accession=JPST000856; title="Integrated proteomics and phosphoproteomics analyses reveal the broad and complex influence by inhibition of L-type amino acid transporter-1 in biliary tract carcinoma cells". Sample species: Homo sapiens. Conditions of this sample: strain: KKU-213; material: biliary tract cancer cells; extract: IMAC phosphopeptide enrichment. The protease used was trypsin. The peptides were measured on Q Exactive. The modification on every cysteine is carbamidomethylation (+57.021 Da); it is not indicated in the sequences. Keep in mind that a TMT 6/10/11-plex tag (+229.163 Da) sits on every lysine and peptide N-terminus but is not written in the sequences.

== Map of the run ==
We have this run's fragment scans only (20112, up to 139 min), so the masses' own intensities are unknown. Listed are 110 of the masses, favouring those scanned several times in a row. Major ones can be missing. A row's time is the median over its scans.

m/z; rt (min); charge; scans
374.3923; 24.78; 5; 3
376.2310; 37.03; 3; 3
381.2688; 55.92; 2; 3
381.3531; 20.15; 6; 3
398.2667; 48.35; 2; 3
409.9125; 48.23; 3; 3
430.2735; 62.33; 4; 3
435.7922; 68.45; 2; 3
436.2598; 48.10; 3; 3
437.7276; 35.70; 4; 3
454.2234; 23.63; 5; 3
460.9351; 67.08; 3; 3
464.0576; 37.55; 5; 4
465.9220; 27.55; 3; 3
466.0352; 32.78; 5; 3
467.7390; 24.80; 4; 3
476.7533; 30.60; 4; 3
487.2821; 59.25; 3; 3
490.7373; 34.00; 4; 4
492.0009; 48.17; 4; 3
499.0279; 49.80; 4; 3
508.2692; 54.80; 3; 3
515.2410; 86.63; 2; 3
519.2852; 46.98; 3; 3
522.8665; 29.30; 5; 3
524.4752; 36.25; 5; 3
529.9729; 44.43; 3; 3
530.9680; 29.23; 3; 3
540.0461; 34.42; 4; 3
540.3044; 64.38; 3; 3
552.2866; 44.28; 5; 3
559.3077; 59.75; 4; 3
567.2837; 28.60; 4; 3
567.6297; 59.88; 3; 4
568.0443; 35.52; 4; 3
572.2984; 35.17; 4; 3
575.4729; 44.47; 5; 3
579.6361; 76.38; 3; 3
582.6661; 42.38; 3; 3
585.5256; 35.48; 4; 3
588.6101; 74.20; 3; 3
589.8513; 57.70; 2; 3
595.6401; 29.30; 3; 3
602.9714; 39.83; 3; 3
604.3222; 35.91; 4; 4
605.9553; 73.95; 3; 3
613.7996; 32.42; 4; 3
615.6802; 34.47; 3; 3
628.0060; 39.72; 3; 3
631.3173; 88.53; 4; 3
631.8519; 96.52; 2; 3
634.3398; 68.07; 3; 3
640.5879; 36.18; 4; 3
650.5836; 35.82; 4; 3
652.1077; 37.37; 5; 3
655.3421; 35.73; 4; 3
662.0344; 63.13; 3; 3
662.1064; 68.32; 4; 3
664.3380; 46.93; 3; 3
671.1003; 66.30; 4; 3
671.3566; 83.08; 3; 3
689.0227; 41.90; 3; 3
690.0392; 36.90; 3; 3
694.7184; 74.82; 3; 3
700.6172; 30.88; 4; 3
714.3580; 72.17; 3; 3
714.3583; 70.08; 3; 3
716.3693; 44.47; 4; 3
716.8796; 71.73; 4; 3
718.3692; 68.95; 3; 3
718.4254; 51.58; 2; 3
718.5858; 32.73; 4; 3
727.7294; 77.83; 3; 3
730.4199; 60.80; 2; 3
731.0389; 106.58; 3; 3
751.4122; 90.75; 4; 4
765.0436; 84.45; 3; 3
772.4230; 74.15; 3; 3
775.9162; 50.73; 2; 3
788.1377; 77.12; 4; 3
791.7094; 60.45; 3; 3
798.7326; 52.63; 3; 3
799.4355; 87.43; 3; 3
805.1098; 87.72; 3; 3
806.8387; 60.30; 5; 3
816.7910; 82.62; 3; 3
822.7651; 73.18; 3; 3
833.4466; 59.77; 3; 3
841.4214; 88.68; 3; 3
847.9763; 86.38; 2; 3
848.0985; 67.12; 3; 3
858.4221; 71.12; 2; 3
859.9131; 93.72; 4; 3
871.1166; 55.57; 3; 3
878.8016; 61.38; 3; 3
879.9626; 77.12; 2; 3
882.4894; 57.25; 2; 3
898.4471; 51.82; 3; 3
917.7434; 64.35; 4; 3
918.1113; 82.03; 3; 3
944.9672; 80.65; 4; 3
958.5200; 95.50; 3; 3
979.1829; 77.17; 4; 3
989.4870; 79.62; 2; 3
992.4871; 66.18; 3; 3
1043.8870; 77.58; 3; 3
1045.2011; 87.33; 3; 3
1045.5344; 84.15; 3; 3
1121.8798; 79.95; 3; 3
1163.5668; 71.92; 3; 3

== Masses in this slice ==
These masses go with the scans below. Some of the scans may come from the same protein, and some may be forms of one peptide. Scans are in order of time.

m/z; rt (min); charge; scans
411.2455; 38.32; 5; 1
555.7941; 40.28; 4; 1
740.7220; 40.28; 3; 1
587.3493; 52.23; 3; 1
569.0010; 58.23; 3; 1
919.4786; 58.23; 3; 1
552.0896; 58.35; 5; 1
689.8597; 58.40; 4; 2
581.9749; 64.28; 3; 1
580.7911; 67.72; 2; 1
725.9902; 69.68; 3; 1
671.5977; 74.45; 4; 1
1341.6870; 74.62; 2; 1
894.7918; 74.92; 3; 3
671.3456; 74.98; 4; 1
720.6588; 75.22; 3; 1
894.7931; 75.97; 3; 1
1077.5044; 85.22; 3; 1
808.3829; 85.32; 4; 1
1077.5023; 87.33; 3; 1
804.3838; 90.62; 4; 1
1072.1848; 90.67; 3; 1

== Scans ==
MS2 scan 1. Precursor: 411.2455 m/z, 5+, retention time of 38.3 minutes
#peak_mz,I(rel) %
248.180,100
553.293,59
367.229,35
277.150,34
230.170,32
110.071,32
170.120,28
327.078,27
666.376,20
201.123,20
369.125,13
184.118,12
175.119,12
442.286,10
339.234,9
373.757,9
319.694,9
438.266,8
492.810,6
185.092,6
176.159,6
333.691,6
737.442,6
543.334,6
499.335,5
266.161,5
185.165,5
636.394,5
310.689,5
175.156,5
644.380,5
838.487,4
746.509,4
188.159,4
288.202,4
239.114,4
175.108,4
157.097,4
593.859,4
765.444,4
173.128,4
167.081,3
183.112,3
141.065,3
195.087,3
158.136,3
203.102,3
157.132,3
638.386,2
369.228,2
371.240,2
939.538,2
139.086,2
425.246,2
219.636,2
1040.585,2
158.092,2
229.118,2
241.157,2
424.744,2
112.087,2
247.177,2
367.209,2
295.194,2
First choice: HADIVTTTTHKTLR (confident)
Protein: Serine hydroxymethyltransferase, mitochondrial (SHMT2, P34897)
Explained peaks: 110.071 is imm(H), 112.087 is imm(R-NH3), 158.092 is y1-NH3, 173.128 is internal-VT-CO, 175.108 is internal-TT-CO, 175.119 is y1, 183.112 is internal-VT-H2O, 184.118 is b1++, 185.092 is internal-TT-H2O, 201.123 is internal-VT, 203.102 is internal-TT, 219.636 is b2++, 229.118 is internal-DI, 230.170 is intact tag, 239.114 is internal-TH, 277.150 is b3++, 288.202 is y2, 295.194 is y5+++, 333.691 is b4++, 339.234 is a1, 367.229 is b1, 371.240 is y3-H2O, 373.757 is y4++, 424.744 is b6-H2O++, 438.266 is b2, 442.286 is y5++, 492.810 is y6++, 543.334 is y7++, 553.293 is b3, 593.859 is y8++, 638.386 is a4, 644.380 is y9++, 666.376 is b4, 746.509 is y4, 765.444 is b5, 939.538 is b13++

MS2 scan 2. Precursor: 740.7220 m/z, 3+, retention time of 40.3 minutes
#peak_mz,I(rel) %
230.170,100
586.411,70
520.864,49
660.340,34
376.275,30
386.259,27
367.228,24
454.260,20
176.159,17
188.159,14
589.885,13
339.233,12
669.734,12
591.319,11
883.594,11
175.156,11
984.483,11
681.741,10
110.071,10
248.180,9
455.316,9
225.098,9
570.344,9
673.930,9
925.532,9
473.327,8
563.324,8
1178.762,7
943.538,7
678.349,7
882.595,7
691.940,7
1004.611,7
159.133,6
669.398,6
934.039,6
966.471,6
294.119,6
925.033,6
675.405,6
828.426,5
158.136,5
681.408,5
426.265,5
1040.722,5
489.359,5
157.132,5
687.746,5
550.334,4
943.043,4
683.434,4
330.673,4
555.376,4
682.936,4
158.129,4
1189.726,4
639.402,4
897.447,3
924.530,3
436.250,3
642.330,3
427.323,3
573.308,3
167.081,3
First choice: HSHS(ph)PASS(ph)PKPLK (fairly confident)
Protein: Junctophilin-1 (JPH1, Q9HDC5)
Explained peaks: 110.071 is imm(H), 225.098 is internal-SH, 230.170 is intact tag, 330.673 is b4-H3PO4++, 339.233 is a1, 367.228 is b1, 376.275 is y1, 426.265 is a2, 427.323 is internal-PK-CO, 436.250 is b2-H2O, 454.260 is b2, 455.316 is internal-PK, 489.359 is y2, 520.864 is y5++, 555.376 is y6-H3PO4++, 563.324 is a3, 573.308 is b3-H2O, 586.411 is y3, 591.319 is b3, 660.340 is b4-H3PO4, 682.936 is y9-H3PO4++, 683.434 is y9-H3PO4++ M+1, 828.426 is b6-H3PO4, 1040.722 is y5

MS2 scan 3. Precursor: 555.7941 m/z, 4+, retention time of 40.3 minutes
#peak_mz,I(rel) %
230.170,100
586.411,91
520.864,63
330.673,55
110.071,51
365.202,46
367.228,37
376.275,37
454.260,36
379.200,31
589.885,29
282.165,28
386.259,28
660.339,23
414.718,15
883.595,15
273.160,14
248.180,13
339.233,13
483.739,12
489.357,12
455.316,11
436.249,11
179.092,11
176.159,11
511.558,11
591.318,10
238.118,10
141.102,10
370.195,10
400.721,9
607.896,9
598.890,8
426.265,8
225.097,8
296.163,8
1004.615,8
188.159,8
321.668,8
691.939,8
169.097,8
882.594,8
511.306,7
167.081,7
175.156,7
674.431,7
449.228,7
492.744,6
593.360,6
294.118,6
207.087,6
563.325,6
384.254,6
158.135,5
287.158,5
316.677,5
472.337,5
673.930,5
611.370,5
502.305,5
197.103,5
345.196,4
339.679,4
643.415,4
The same neutral mass as scan 2, in a different charge state and at about the same time. The peaks in common include that scan's b1, b2, b3, y1, y2, y3 and y5++.
First choice: HSHS(ph)PASS(ph)PKPLK (fairly confident) / HSHS(ph)PAS(ph)SPKPLK (doubtful)
The peaks do not settle the modification site.
Protein: Junctophilin-1 (JPH1, Q9HDC5)
Explained peaks, taking the likeliest candidate: 110.071 is imm(H), 141.102 is internal-PA-CO, 169.097 is internal-PA, 197.103 is internal-SH-CO, 207.087 is internal-SH-H2O, 225.097 is internal-SH, 230.170 is intact tag, 287.158 is b3-H2O++, 296.163 is b3++, 330.673 is b4-H3PO4++, 339.233 is a1, 367.228 is b1, 376.275 is y1, 379.200 is b5-H3PO4++, 414.718 is b6-H3PO4++, 426.265 is a2, 436.249 is b2-H2O, 454.260 is b2, 455.316 is internal-PK, 472.337 is y4++, 489.357 is y2, 520.864 is y5++, 563.325 is a3, 586.411 is y3, 591.318 is b3, 598.890 is y7-H3PO4++, 660.339 is b4-H3PO4

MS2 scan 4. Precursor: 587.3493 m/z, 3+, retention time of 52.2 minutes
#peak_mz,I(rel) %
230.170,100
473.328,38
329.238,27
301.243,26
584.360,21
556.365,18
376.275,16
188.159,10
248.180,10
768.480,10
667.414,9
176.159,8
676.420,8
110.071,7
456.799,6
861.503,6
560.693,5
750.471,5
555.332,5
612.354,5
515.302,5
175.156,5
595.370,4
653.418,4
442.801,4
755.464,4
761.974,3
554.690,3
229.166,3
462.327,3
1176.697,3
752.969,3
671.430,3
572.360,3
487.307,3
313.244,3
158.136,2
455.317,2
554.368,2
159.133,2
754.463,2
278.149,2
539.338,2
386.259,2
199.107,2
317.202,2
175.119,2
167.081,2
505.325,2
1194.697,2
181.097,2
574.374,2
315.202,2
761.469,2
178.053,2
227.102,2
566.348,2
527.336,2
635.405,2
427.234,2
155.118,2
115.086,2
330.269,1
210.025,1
First choice: VPEKPPT(ph)PK (confident)
Protein: Junctophilin-1 (JPH1, Q9HDC5)
Explained peaks: 230.170 is intact tag, 301.243 is a1, 329.238 is b1, 376.275 is y1, 455.317 is y2-H2O, 456.799 is b4++, 473.328 is y2, 505.325 is b5++, 527.336 is a3, 554.368 is y6-H3PO4++, 554.690 is precursor-H3PO4+++, 555.332 is b3, 556.365 is y3-H3PO4, 566.348 is internal-PEK-H2O, 584.360 is internal-PEK, 595.370 is b7-H3PO4++, 653.418 is y4-H3PO4, 667.414 is y8-H3PO4++, 750.471 is y5-H3PO4

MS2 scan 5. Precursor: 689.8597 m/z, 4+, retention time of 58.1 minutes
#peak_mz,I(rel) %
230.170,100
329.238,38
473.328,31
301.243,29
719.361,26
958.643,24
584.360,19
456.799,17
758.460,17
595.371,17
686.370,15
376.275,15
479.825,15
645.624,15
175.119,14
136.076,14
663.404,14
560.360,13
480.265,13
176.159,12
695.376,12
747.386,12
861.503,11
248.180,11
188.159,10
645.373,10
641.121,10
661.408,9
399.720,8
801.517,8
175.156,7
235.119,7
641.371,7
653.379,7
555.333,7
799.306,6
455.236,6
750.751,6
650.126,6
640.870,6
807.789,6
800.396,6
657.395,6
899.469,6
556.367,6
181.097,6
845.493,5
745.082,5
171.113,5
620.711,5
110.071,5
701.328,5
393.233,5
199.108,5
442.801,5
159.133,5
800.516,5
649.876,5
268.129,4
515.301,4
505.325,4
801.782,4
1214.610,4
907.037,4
Relative to scan 4, the neutral mass is about 996.38 Da heavier. Recurring here: that scan's b1, b3, b4++ and b5++.
First choice: VPEKPPT(ph)PKES(ph)PHFYR (fairly confident)
Protein: Junctophilin-1 (JPH1, Q9HDC5)
Explained peaks: 110.071 is imm(H), 136.076 is imm(Y), 175.119 is y1, 230.170 is intact tag, 301.243 is a1, 329.238 is b1, 456.799 is b4++, 505.325 is b5++, 555.333 is b3, 584.360 is internal-PEK, 595.371 is b7-H3PO4++, 686.370 is y9-H3PO4++, 719.361 is y5

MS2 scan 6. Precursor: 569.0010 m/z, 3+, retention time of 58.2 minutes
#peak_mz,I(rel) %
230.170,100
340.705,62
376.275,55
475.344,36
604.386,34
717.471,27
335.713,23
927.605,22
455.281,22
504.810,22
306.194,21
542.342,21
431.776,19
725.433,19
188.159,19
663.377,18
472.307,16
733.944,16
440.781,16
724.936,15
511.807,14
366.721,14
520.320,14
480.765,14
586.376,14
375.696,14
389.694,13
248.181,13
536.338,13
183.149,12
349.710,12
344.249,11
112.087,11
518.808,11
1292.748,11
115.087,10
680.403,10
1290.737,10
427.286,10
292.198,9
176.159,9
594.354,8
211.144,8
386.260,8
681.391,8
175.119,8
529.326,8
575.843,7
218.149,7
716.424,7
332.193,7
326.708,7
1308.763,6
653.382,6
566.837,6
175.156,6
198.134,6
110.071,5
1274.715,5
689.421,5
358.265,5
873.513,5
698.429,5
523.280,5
First choice: PQRS(ph)PLLEVK (confident)
Protein: Kinesin-like protein KIFC1 (KIFC1, Q9BW19)
Explained peaks: 112.087 is imm(R-NH3), 230.170 is intact tag, 306.194 is b3++, 340.705 is b4-H3PO4++, 358.265 is y1-H2O, 376.275 is y1, 389.694 is b4++, 427.286 is a2, 455.281 is b2, 475.344 is y2, 536.338 is precursor-H3PO4+++, 566.837 is b8-H3PO4++, 586.376 is y3-H2O, 594.354 is b3-NH3, 604.386 is y3, 680.403 is b4-H3PO4, 717.471 is y4, 927.605 is y6

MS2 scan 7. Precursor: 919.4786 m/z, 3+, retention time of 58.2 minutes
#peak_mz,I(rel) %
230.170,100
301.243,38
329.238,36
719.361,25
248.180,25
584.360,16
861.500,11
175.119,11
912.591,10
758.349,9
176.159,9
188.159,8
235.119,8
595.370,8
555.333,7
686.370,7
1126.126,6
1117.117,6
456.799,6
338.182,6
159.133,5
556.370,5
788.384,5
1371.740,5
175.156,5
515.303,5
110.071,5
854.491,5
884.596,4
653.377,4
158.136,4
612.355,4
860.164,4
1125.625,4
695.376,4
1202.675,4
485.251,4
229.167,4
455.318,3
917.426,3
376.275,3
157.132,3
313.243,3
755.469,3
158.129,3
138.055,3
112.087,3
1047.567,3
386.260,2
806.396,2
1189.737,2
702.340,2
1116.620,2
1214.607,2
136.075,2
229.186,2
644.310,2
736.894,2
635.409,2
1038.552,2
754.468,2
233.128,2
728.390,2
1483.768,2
The same neutral mass as scan 5, in a different charge state and at about the same time. Shared peaks include that scan's b1, b3, b4++, y1 and y5.
First choice: VPEKPPT(ph)PKES(ph)PHFYR (confident)
Protein: Junctophilin-1 (JPH1, Q9HDC5)
Explained peaks: 110.071 is imm(H), 112.087 is imm(R-NH3), 136.075 is imm(Y), 175.119 is y1, 230.170 is intact tag, 301.243 is a1, 329.238 is b1, 338.182 is y2, 456.799 is b4++, 485.251 is y3, 555.333 is b3, 584.360 is internal-PEK, 595.370 is b7-H3PO4++, 686.370 is y9-H3PO4++, 702.340 is y5-NH3, 719.361 is y5, 788.384 is y6-H3PO4, 884.596 is a4, 912.591 is b4, 917.426 is y7-H3PO4, 1189.737 is b7-H3PO4, 1214.607 is y15++, 1371.740 is y9-H3PO4

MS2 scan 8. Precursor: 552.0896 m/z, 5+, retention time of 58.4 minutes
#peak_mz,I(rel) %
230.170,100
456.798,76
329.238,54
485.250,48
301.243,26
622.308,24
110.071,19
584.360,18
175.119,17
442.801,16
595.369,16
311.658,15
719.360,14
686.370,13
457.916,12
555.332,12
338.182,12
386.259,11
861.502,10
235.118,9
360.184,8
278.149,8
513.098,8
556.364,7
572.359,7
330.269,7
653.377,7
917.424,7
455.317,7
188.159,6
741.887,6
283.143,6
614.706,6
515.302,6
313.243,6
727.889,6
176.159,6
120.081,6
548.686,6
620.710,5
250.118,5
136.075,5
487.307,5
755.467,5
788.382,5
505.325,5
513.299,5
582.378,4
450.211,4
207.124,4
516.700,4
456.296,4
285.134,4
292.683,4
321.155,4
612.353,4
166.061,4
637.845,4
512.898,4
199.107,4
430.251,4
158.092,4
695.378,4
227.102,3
Same neutral mass as scan 5, in a different charge state and at about the same time. Recurring here: that scan's b1, b3, b4++, b5++, y1 and y5.
First choice: VPEKPPT(ph)PKES(ph)PHFYR (confident)
Protein: Junctophilin-1 (JPH1, Q9HDC5)
Explained peaks: 110.071 is imm(H), 120.081 is imm(F), 136.075 is imm(Y), 158.092 is y1-NH3, 175.119 is y1, 199.107 is internal-PE-CO, 207.124 is internal-PH-CO, 227.102 is internal-PE, 230.170 is intact tag, 235.118 is internal-PH, 285.134 is internal-HF, 301.243 is a1, 311.658 is y4++, 321.155 is y2-NH3, 329.238 is b1, 338.182 is y2, 360.184 is y5++, 455.317 is internal-KP, 456.798 is b4++, 485.250 is y3, 487.307 is internal-EK, 505.325 is b5++, 548.686 is precursor-NH3^5, 555.332 is b3, 584.360 is internal-PEK, 595.369 is b7-H3PO4++, 622.308 is y4, 637.845 is y8-H3PO4++, 686.370 is y9-H3PO4++, 719.360 is y5, 788.382 is y6-H3PO4, 917.424 is y7-H3PO4

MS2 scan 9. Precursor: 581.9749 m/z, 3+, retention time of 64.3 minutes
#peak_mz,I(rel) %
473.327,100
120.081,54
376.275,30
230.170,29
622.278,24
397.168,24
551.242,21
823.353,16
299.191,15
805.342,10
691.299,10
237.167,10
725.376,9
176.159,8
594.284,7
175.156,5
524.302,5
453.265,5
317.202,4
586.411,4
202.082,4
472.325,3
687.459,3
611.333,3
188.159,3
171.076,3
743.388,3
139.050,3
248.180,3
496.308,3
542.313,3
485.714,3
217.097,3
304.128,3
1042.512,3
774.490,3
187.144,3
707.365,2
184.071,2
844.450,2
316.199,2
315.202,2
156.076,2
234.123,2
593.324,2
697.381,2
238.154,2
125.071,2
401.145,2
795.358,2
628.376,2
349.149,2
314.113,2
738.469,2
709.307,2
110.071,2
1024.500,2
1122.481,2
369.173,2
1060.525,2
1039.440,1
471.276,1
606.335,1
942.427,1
First choice: S(ph)PGASNFSTLPK (confident)
Protein: Ubiquitin carboxyl-terminal hydrolase 15 (USP15, Q9Y4E8)
Explained peaks: 120.081 is imm(F), 184.071 is internal-SN-H2O, 202.082 is internal-SN, 230.170 is intact tag, 237.167 is y2++, 349.149 is internal-SNF, 369.173 is a1, 376.275 is y1, 397.168 is b1, 453.265 is b3-H3PO4, 473.327 is y2, 524.302 is b4-H3PO4, 551.242 is b3, 586.411 is y3, 594.284 is a4, 611.333 is b5-H3PO4, 622.278 is b4, 687.459 is y4, 691.299 is b5-H2O, 709.307 is b5, 725.376 is b6-H3PO4, 774.490 is y5, 795.358 is a6, 805.342 is b6-H2O, 823.353 is b6, 1039.440 is b8-H2O, 1060.525 is b9-H3PO4

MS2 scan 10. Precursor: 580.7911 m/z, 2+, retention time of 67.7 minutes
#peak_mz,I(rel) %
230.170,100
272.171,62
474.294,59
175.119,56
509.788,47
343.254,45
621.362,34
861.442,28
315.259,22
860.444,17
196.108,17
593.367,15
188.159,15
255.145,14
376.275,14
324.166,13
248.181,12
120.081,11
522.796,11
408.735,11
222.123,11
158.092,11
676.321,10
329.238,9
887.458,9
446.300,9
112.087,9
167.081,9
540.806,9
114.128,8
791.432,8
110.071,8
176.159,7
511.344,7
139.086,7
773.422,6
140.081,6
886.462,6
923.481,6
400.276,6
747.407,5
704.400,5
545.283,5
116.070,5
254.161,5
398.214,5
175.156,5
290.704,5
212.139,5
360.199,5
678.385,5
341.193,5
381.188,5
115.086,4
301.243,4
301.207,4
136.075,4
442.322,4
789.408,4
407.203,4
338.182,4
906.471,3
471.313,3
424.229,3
First choice: LMFTS(ph)PR (confident)
Protein: Golgin subfamily A member 4 (GOLGA4, Q13439)
Explained peaks: 112.087 is imm(R-NH3), 120.081 is imm(F), 158.092 is y1-NH3, 175.119 is y1, 230.170 is intact tag, 254.161 is y2-H2O, 255.145 is y2-NH3, 272.171 is y2, 315.259 is a1, 341.193 is y3-H3PO4, 343.254 is b1, 446.300 is a2, 474.294 is b2, 593.367 is a3, 621.362 is b3, 704.400 is b4-H2O, 791.432 is b5-H3PO4

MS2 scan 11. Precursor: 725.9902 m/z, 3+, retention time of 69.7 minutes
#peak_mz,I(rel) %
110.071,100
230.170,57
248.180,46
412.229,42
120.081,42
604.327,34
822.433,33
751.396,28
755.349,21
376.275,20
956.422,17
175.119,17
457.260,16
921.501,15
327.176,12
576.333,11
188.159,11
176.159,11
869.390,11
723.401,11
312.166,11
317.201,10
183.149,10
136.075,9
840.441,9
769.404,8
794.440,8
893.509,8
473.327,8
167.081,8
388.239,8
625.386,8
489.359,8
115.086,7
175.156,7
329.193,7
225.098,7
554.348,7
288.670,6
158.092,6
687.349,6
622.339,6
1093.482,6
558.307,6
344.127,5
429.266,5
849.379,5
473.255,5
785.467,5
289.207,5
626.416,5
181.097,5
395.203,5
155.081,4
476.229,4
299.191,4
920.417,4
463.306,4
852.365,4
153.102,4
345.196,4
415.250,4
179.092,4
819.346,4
First choice: SAS(ph)FFAVHSNPMDM(ox)PGR (confident)
Protein: Folliculin-interacting protein 1 (FNIP1, Q8TF40)
Explained peaks: 110.071 is imm(H), 120.081 is imm(F), 155.081 is internal-PG, 158.092 is y1-NH3, 175.119 is y1, 225.098 is internal-HS, 230.170 is intact tag, 289.207 is a1, 312.166 is y3-NH3, 317.201 is b1, 329.193 is y3, 344.127 is internal-PMD, 388.239 is b2, 395.203 is internal-AVHS, 412.229 is y4-CH4SO, 457.260 is b3-H3PO4, 476.229 is y4, 604.327 is b4-H3PO4, 751.396 is b5-H3PO4, 755.349 is y7-CH4SO, 819.346 is y7, 822.433 is b6-H3PO4, 849.379 is b5, 869.390 is y8-CH4SO, 920.417 is b6, 921.501 is b7-H3PO4, 956.422 is y9-CH4SO, 1093.482 is y10-CH4SO

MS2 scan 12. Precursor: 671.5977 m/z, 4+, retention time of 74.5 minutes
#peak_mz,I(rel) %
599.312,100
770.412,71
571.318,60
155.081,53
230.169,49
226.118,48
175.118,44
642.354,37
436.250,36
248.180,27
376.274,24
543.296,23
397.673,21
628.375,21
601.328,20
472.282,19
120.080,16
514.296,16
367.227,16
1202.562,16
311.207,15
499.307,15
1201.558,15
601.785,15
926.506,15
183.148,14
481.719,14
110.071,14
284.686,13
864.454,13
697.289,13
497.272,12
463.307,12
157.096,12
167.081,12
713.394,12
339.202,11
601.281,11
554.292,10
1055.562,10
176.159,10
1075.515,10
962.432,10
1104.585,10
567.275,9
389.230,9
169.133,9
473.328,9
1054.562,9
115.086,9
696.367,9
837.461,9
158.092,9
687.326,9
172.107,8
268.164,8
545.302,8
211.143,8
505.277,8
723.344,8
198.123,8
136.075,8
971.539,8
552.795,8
First choice: HS(ph)YPPALGSPGALAGAGVGAAGPLER via the M+1 peak (confident)
Protein: LIM domain-containing protein ajuba (AJUBA, Q96IF1)
Explained peaks: 110.071 is imm(H), 136.075 is imm(Y), 155.081 is internal-PG, 157.096 is internal-GV, 158.092 is y1-NH3, 175.118 is y1, 183.148 is internal-PL-CO, 211.143 is internal-PL, 226.118 is internal-PGA, 230.169 is intact tag, 268.164 is internal-GPL, 339.202 is internal-PALG, 367.227 is b1, 397.673 is b4++, 436.250 is b2-H3PO4, 481.719 is b6++, 497.272 is y4-NH3, 514.296 is y4, 554.292 is y5-NH3, 571.318 is y5, 599.312 is b3-H3PO4, 601.281 is b9-H2O++, 601.785 is b9-H2O++ M+1, 642.354 is y6, 687.326 is b11++, 696.367 is b4-H3PO4, 697.289 is b3, 713.394 is y7, 770.412 is y8, 864.454 is b6-H3PO4, 926.506 is y10, 962.432 is b6, 1054.562 is y12, 1055.562 is y12 M+1, 1075.515 is b7, 1201.558 is b9-H2O, 1202.562 is b9-H2O M+1

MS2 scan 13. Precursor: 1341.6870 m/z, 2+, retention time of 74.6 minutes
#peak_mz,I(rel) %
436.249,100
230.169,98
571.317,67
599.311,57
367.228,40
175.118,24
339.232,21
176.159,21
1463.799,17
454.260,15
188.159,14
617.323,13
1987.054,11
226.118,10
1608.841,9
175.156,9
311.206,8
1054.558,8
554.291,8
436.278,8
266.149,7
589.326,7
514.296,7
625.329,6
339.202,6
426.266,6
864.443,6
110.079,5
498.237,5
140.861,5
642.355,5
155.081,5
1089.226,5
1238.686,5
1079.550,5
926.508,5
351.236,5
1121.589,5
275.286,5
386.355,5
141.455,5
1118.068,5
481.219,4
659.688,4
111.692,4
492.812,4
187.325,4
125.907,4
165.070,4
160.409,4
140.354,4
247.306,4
First choice: HSYPPALGS(ph)PGALAGAGVGAAGPLER (fairly confident)
Protein: LIM domain-containing protein ajuba (AJUBA, Q96IF1)
Explained peaks: 155.081 is internal-PG, 175.118 is y1, 226.118 is internal-PGA, 230.169 is intact tag, 266.149 is internal-PPA, 339.202 is internal-PALG, 339.232 is a1, 367.228 is b1, 426.266 is a2, 436.249 is b2-H2O, 454.260 is b2, 514.296 is y4, 554.291 is y5-NH3, 571.317 is y5, 589.326 is a3, 599.311 is b3-H2O, 617.323 is b3, 625.329 is y6-NH3, 642.355 is y6, 926.508 is y10, 1054.558 is y12, 1121.589 is b9-H3PO4, 1238.686 is y14, 1463.799 is y17

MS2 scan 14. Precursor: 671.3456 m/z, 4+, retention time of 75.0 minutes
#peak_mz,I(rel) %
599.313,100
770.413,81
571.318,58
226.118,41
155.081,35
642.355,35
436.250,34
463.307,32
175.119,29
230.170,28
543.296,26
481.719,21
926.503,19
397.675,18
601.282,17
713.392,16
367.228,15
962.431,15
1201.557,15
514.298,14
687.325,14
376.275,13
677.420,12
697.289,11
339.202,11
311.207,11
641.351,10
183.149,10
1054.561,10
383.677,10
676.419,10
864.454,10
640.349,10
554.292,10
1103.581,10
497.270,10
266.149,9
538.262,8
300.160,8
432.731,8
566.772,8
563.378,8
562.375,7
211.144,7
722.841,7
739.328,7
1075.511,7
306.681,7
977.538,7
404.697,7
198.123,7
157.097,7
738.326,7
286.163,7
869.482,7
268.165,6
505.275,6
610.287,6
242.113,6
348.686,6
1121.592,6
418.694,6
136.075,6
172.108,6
The same neutral mass as scan 13, at another charge and at about the same time. A modification may sit on another residue here, which would move the fragments between the two sites. Shared peaks include that scan's b1, y1, y4, y5, y6, y10 and y12.
First choice: HS(ph)YPPALGSPGALAGAGVGAAGPLER (confident)
Protein: LIM domain-containing protein ajuba (AJUBA, Q96IF1)
Explained peaks: 136.075 is imm(Y), 155.081 is internal-PG, 157.097 is internal-GV, 175.119 is y1, 183.149 is internal-PL-CO, 211.144 is internal-PL, 226.118 is internal-PGA, 230.170 is intact tag, 242.113 is internal-GSP, 266.149 is internal-PPA, 268.165 is internal-GPL, 286.163 is y5++, 300.160 is b3-H3PO4++, 339.202 is internal-PALG, 348.686 is b4-H3PO4++, 367.228 is b1, 397.675 is b4++, 432.731 is b6-H3PO4++, 436.250 is b2-H3PO4, 481.719 is b6++, 497.270 is y4-NH3, 514.298 is y4, 538.262 is b7++, 554.292 is y5-NH3, 566.772 is b8++, 571.318 is y5, 599.313 is b3-H3PO4, 601.282 is b9-H2O++, 610.287 is b9++, 642.355 is y6, 687.325 is b11++, 697.289 is b3, 713.392 is y7, 722.841 is b12++, 770.413 is y8, 864.454 is b6-H3PO4, 869.482 is y9, 926.503 is y10, 962.431 is b6, 977.538 is b7-H3PO4, 1054.561 is y12, 1075.511 is b7, 1121.592 is b9-H3PO4, 1201.557 is b9-H2O

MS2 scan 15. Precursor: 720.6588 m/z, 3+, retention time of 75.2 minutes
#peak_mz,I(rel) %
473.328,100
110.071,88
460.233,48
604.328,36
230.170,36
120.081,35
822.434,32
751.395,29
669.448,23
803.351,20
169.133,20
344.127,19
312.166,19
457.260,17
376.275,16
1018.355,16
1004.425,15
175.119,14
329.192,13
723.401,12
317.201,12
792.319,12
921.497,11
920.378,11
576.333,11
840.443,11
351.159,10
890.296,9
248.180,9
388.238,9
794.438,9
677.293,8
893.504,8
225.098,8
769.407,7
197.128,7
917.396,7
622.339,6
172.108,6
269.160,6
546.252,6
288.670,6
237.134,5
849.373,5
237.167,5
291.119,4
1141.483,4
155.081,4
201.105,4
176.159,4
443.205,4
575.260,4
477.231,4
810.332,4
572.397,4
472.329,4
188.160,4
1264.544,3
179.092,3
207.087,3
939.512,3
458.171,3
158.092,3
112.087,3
Against scan 11, this peptide measures about 15.99 Da lighter. Shared peaks include scan 11's b1, b2, b5, y1 and y3. Shifted by that mass: that scan's y4 to 460.233, y7 to 803.351.
First choice: SAS(ph)FFAVHSNPMDMPGR (confident)
Protein: Folliculin-interacting protein 1 (FNIP1, Q8TF40)
Explained peaks: 110.071 is imm(H), 112.087 is imm(R-NH3), 120.081 is imm(F), 155.081 is internal-PG, 158.092 is y1-NH3, 175.119 is y1, 207.087 is internal-HS-H2O, 225.098 is internal-HS, 230.170 is intact tag, 237.134 is internal-VH, 312.166 is y3-NH3, 317.201 is b1, 329.192 is y3, 344.127 is internal-PMD, 388.238 is b2, 443.205 is y4-NH3, 457.260 is b3-H3PO4, 458.171 is internal-NPMD, 460.233 is y4, 575.260 is y5, 604.328 is b4-H3PO4, 751.395 is b5-H3PO4, 803.351 is y7, 822.434 is b6-H3PO4, 849.373 is b5, 917.396 is y8, 921.497 is b7-H3PO4, 1004.425 is y9, 1141.483 is y10

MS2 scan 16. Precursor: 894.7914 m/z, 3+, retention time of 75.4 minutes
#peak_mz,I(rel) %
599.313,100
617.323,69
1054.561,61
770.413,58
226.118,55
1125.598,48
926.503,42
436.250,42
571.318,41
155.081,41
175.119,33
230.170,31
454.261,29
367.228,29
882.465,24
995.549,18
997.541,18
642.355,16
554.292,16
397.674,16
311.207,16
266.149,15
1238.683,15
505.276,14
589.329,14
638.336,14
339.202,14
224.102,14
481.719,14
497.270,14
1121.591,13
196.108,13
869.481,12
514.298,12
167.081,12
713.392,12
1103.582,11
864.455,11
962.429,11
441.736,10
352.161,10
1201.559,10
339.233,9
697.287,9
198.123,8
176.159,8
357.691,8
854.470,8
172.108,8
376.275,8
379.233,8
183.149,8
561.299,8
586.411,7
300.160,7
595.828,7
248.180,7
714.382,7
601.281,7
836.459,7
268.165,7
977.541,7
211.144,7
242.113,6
The same neutral mass as scan 14, at another charge and at about the same time. A modification may sit on another residue here, which would move the fragments between the two sites. Recurring here: scan 14's y4, y5, y6, y7, y8, y9, y10 and y12.
First choice: HSYPPALGS(ph)PGALAGAGVGAAGPLER (confident)
Protein: LIM domain-containing protein ajuba (AJUBA, Q96IF1)
Explained peaks: 155.081 is internal-PG, 175.119 is y1, 183.149 is internal-PL-CO, 211.144 is internal-PL, 226.118 is internal-PGA, 230.170 is intact tag, 266.149 is internal-PPA, 268.165 is internal-GPL, 300.160 is b3-H2O++, 339.202 is internal-PALG, 339.233 is a1, 357.691 is b4++, 367.228 is b1, 379.233 is internal-PPAL, 436.250 is b2-H2O, 441.736 is b6++, 454.261 is b2, 497.270 is y4-NH3, 514.298 is y4, 554.292 is y5-NH3, 561.299 is b9-H3PO4++, 571.318 is y5, 589.329 is a3, 599.313 is b3-H2O, 601.281 is b9-H2O++, 617.323 is b3, 638.336 is b11-H3PO4++, 642.355 is y6, 713.392 is y7, 714.382 is b4, 770.413 is y8, 854.470 is a6, 864.455 is b6-H2O, 869.481 is y9, 882.465 is b6, 926.503 is y10, 977.541 is b7-H2O, 995.549 is b7, 997.541 is y11, 1054.561 is y12, 1121.591 is b9-H3PO4, 1125.598 is y13, 1201.559 is b9-H2O, 1238.683 is y14

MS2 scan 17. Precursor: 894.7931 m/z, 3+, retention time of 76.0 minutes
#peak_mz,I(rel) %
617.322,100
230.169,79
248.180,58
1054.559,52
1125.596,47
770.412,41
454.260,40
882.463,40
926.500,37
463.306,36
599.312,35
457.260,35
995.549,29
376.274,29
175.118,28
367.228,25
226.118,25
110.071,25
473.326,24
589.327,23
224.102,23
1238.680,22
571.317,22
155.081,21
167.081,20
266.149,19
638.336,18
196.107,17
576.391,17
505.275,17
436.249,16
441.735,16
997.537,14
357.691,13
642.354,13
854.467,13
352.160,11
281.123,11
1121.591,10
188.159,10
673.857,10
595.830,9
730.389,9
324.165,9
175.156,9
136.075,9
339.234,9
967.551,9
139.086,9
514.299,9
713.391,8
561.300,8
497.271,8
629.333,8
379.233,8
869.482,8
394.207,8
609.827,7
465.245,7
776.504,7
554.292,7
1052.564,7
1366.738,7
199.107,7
Same neutral mass as scan 13, at another charge. Shared peaks include that scan's b3, y1, y4, y5, y6, y10, y12 and y14.
First choice: HSYPPALGS(ph)PGALAGAGVGAAGPLER (confident)
Protein: LIM domain-containing protein ajuba (AJUBA, Q96IF1)
Explained peaks: 110.071 is imm(H), 136.075 is imm(Y), 155.081 is internal-PG, 175.118 is y1, 226.118 is internal-PGA, 230.169 is intact tag, 266.149 is internal-PPA, 339.234 is a1, 357.691 is b4++, 367.228 is b1, 379.233 is internal-PPAL, 436.249 is b2-H2O, 441.735 is b6++, 454.260 is b2, 497.271 is y4-NH3, 514.299 is y4, 554.292 is y5-NH3, 561.300 is b9-H3PO4++, 571.317 is y5, 589.327 is a3, 599.312 is b3-H2O, 609.827 is b10-H3PO4++, 617.322 is b3, 638.336 is b11-H3PO4++, 642.354 is y6, 673.857 is b12-H3PO4++, 713.391 is y7, 730.389 is b13-H3PO4++, 770.412 is y8, 854.467 is a6, 869.482 is y9, 882.463 is b6, 926.500 is y10, 967.551 is a7, 995.549 is b7, 997.537 is y11, 1052.564 is b8, 1054.559 is y12, 1121.591 is b9-H3PO4, 1125.596 is y13, 1238.680 is y14, 1366.738 is y16

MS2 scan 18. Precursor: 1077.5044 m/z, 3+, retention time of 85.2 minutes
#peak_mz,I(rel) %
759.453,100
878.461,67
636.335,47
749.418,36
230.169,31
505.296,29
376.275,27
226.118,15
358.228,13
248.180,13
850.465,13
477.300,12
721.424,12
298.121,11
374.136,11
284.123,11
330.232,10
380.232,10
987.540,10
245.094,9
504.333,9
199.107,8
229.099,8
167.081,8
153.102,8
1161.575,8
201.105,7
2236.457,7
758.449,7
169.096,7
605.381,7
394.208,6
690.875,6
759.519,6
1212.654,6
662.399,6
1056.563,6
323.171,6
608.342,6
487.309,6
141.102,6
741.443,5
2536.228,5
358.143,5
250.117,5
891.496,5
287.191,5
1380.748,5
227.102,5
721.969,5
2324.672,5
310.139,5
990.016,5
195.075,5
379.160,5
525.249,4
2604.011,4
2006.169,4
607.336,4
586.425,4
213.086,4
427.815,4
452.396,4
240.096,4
First choice: GAFMLEPEGM(ox)SPMEPAGVS(ph)PMPGTQK (confident)
Protein: Condensin-2 complex subunit H2 (NCAPH2, Q6IBW4)
Explained peaks: 141.102 is internal-PA-CO, 169.096 is internal-PA, 199.107 is internal-EP-CO, 201.105 is internal-PM-CO, 226.118 is internal-PAG, 227.102 is internal-EP, 229.099 is internal-PM, 230.169 is intact tag, 284.123 is internal-PEG, 287.191 is b1, 330.232 is a2, 358.143 is internal-PME, 358.228 is b2, 376.275 is y1, 380.232 is y5++, 477.300 is a3, 487.309 is y2-NH3, 504.333 is y2, 505.296 is b3, 605.381 is y3, 608.342 is a4, 636.335 is b4, 662.399 is y4, 690.875 is y12-H3PO4++, 721.424 is a5, 741.443 is y5-H2O, 749.418 is b5, 759.453 is y5, 850.465 is a6, 878.461 is b6, 987.540 is y7, 1056.563 is y8-H3PO4, 1161.575 is b9, 1212.654 is y10-H3PO4, 1380.748 is y12-H3PO4

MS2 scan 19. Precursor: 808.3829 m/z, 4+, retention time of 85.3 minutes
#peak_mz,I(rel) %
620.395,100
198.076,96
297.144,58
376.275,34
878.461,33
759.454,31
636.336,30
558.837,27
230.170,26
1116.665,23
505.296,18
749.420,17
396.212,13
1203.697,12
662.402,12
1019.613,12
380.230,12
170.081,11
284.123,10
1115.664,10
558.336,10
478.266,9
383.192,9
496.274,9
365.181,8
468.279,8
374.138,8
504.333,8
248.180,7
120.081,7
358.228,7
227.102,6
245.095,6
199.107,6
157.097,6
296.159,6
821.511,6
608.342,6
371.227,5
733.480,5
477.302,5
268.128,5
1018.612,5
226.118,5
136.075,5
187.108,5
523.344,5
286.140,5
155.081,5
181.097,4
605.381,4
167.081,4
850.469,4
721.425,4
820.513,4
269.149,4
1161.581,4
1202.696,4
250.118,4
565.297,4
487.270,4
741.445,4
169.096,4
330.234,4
First choice: GAFMLEPEGMSPMEPAGVS(ph)PM(ox)PGTQK (doubtful) / GAFMLEPEGM(ox)SPMEPAGVS(ph)PMPGTQK (doubtful) / GAFMLEPEGMS(ph)PM(ox)EPAGVSPMPGTQK (doubtful) / GAFMLEPEGMSPM(ox)EPAGVS(ph)PMPGTQK (doubtful)
The peaks do not settle the modification site.
Protein: Condensin-2 complex subunit H2 (NCAPH2, Q6IBW4)
Explained peaks, taking the likeliest candidate: 120.081 is imm(F), 226.118 is internal-PAG, 230.170 is intact tag, 284.123 is internal-PEG, 330.234 is a2, 358.228 is b2, 371.227 is y5-H2O++, 376.275 is y1, 380.230 is y5++, 477.302 is a3, 504.333 is y2, 505.296 is b3, 605.381 is y3, 608.342 is a4, 636.336 is b4, 662.402 is y4, 721.425 is a5, 741.445 is y5-H2O, 749.420 is b5, 759.454 is y5, 850.469 is a6, 878.461 is b6, 1161.581 is b9

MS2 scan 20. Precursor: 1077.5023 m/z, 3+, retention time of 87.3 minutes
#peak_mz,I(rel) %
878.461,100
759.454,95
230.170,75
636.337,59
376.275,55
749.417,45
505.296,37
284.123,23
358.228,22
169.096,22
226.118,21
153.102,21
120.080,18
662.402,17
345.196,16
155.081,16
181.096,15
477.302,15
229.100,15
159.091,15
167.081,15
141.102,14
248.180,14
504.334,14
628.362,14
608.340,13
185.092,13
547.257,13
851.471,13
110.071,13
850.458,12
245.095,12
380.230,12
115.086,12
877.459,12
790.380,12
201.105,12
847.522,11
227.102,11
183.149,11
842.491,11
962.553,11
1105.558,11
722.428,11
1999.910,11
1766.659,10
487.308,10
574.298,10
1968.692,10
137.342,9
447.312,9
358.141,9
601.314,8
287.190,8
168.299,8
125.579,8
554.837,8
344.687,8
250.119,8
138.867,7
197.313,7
First choice: GAFMLEPEGM(ox)SPMEPAGVS(ph)PMPGTQK (doubtful) / GAFMLEPEGM(ox)S(ph)PMEPAGVSPMPGTQK (doubtful) / GAFMLEPEGMS(ph)PMEPAGVSPM(ox)PGTQK (doubtful) / GAFMLEPEGMS(ph)PM(ox)EPAGVSPMPGTQK (doubtful)
The peaks do not settle the modification site.
Protein: Condensin-2 complex subunit H2 (NCAPH2, Q6IBW4)
Explained peaks, taking the likeliest candidate: 120.080 is imm(F), 141.102 is internal-PA-CO, 155.081 is internal-PG, 167.081 is internal-SP-H2O, 169.096 is internal-PA, 185.092 is internal-SP, 201.105 is internal-PM-CO, 226.118 is internal-PAG, 227.102 is internal-EP, 229.100 is internal-PM, 230.170 is intact tag, 284.123 is internal-PEG, 287.190 is b1, 358.141 is internal-PME, 358.228 is b2, 376.275 is y1, 380.230 is y5++, 477.302 is a3, 487.308 is y2-NH3, 504.334 is y2, 505.296 is b3, 608.340 is a4, 636.337 is b4, 662.402 is y4, 749.417 is b5, 759.454 is y5, 878.461 is b6

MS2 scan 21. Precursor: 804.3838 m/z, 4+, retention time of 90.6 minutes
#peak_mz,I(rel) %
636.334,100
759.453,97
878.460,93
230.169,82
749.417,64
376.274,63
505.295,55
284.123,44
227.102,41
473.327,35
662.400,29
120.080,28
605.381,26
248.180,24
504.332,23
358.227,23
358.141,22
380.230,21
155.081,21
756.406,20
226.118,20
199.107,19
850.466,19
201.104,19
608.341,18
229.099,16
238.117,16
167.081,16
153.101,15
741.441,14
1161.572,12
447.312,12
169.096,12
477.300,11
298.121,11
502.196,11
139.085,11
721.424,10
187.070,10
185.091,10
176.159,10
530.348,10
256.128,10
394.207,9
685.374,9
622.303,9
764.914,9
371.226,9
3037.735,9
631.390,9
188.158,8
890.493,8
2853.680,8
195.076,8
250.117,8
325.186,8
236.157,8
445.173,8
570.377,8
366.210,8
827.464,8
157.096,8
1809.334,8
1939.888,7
Compared with scan 18, the neutral mass is about 15.99 Da lighter. Recurring here: that scan's b6, b9, y1, y2, y3, y4, y5 and y5++.
First choice: GAFMLEPEGMS(ph)PMEPAGVSPMPGTQK (tentative) / GAFMLEPEGMSPMEPAGVS(ph)PMPGTQK (doubtful)
The peaks do not settle the modification site.
Protein: Condensin-2 complex subunit H2 (NCAPH2, Q6IBW4)
Explained peaks, taking the likeliest candidate: 120.080 is imm(F), 155.081 is internal-PG, 157.096 is internal-GV, 167.081 is internal-SP-H2O, 169.096 is internal-PA, 185.091 is internal-SP, 187.070 is internal-EG, 199.107 is internal-EP-CO, 201.104 is internal-PM-CO, 226.118 is internal-PAG, 227.102 is internal-EP, 229.099 is internal-PM, 230.169 is intact tag, 238.117 is internal-PGT-H2O, 256.128 is internal-PGT, 284.123 is internal-PEG, 325.186 is internal-PAGV, 358.141 is internal-PME, 358.227 is b2, 371.226 is y5-H2O++, 376.274 is y1, 380.230 is y5++, 477.300 is a3, 504.332 is y2, 505.295 is b3, 605.381 is y3, 608.341 is a4, 636.334 is b4, 662.400 is y4, 721.424 is a5, 741.441 is y5-H2O, 749.417 is b5, 759.453 is y5, 850.466 is a6, 878.460 is b6, 890.493 is y6, 1161.572 is b9

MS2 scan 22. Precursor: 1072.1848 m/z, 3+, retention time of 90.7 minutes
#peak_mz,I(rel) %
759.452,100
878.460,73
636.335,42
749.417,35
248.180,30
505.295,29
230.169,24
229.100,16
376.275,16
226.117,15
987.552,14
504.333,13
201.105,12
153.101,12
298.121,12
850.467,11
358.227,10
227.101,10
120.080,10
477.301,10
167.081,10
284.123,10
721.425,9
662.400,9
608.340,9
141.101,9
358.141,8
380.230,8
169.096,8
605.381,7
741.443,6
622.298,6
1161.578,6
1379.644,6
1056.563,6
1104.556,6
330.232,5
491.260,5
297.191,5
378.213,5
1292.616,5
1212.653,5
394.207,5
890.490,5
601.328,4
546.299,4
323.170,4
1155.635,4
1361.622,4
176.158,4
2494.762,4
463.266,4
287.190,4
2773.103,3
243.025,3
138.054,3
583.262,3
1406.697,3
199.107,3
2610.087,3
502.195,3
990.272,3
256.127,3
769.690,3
Compared with scan 18, the neutral mass is about 15.96 Da lighter. The peaks in common include that scan's b9, y1, y2, y3, y4, y5, y5++ and y7.
First choice: GAFMLEPEGMSPMEPAGVS(ph)PMPGTQK (confident)
Protein: Condensin-2 complex subunit H2 (NCAPH2, Q6IBW4)
Explained peaks: 120.080 is imm(F), 141.101 is internal-PA-CO, 169.096 is internal-PA, 199.107 is internal-EP-CO, 201.105 is internal-PM-CO, 226.117 is internal-PAG, 227.101 is internal-EP, 229.100 is internal-PM, 230.169 is intact tag, 256.127 is internal-PGT, 284.123 is internal-PEG, 287.190 is b1, 330.232 is a2, 358.141 is internal-PME, 358.227 is b2, 376.275 is y1, 380.230 is y5++, 477.301 is a3, 502.195 is internal-PEGMS, 504.333 is y2, 505.295 is b3, 605.381 is y3, 608.340 is a4, 636.335 is b4, 662.400 is y4, 721.425 is a5, 741.443 is y5-H2O, 749.417 is b5, 759.452 is y5, 850.467 is a6, 878.460 is b6, 890.490 is y6, 987.552 is y7, 1056.563 is y8-H3PO4, 1104.556 is b8, 1155.635 is y9-H3PO4, 1161.578 is b9, 1212.653 is y10-H3PO4, 1292.616 is b10, 1379.644 is b11

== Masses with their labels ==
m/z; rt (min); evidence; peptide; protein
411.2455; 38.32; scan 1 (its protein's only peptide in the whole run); HADIVTTTTHKTLR; SHMT2 (rests on one peptide)
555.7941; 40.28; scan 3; HSHS(ph)PASS(ph)PKPLK (site uncertain); JPH1
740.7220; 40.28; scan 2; HSHS(ph)PASS(ph)PKPLK; JPH1
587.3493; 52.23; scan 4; VPEKPPT(ph)PK; JPH1
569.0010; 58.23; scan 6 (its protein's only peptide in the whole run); PQRS(ph)PLLEVK; KIFC1 (rests on one peptide)
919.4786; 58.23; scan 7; VPEKPPT(ph)PKES(ph)PHFYR; JPH1
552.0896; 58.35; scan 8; VPEKPPT(ph)PKES(ph)PHFYR; JPH1
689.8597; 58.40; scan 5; VPEKPPT(ph)PKES(ph)PHFYR; JPH1
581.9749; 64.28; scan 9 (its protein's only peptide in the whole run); S(ph)PGASNFSTLPK; USP15 (rests on one peptide)
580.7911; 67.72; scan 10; LMFTS(ph)PR; GOLGA4
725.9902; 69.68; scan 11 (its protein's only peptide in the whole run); SAS(ph)FFAVHSNPMDM(ox)PGR; FNIP1 (rests on one peptide)
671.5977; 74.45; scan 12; HS(ph)YPPALGSPGALAGAGVGAAGPLER via the M+1 peak; AJUBA
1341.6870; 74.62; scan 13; HSYPPALGS(ph)PGALAGAGVGAAGPLER; AJUBA
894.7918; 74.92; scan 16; HSYPPALGS(ph)PGALAGAGVGAAGPLER; AJUBA
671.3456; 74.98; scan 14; HS(ph)YPPALGSPGALAGAGVGAAGPLER; AJUBA
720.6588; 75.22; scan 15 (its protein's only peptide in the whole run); SAS(ph)FFAVHSNPMDMPGR; FNIP1 (rests on one peptide)
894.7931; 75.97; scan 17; HSYPPALGS(ph)PGALAGAGVGAAGPLER; AJUBA
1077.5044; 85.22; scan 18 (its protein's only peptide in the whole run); GAFMLEPEGM(ox)SPMEPAGVS(ph)PMPGTQK; NCAPH2 (rests on one peptide)
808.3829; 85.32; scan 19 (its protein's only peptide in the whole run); GAFMLEPEGMSPMEPAGVS(ph)PM(ox)PGTQK (site uncertain); NCAPH2 (rests on one peptide)
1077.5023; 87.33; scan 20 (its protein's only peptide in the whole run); GAFMLEPEGM(ox)SPMEPAGVS(ph)PMPGTQK (site uncertain); NCAPH2 (rests on one peptide)
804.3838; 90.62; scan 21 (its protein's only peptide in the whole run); GAFMLEPEGMS(ph)PMEPAGVSPMPGTQK (site uncertain); NCAPH2 (rests on one peptide)
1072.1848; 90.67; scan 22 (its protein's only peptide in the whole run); GAFMLEPEGMSPMEPAGVS(ph)PMPGTQK; NCAPH2 (rests on one peptide)

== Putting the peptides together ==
- Scans 2, 3, 4, 5, 7 and 8: 3 peptides of Junctophilin-1 (JPH1, Q9HDC5). These scans cover residues 442-457 and 472-484 of its 661 residues.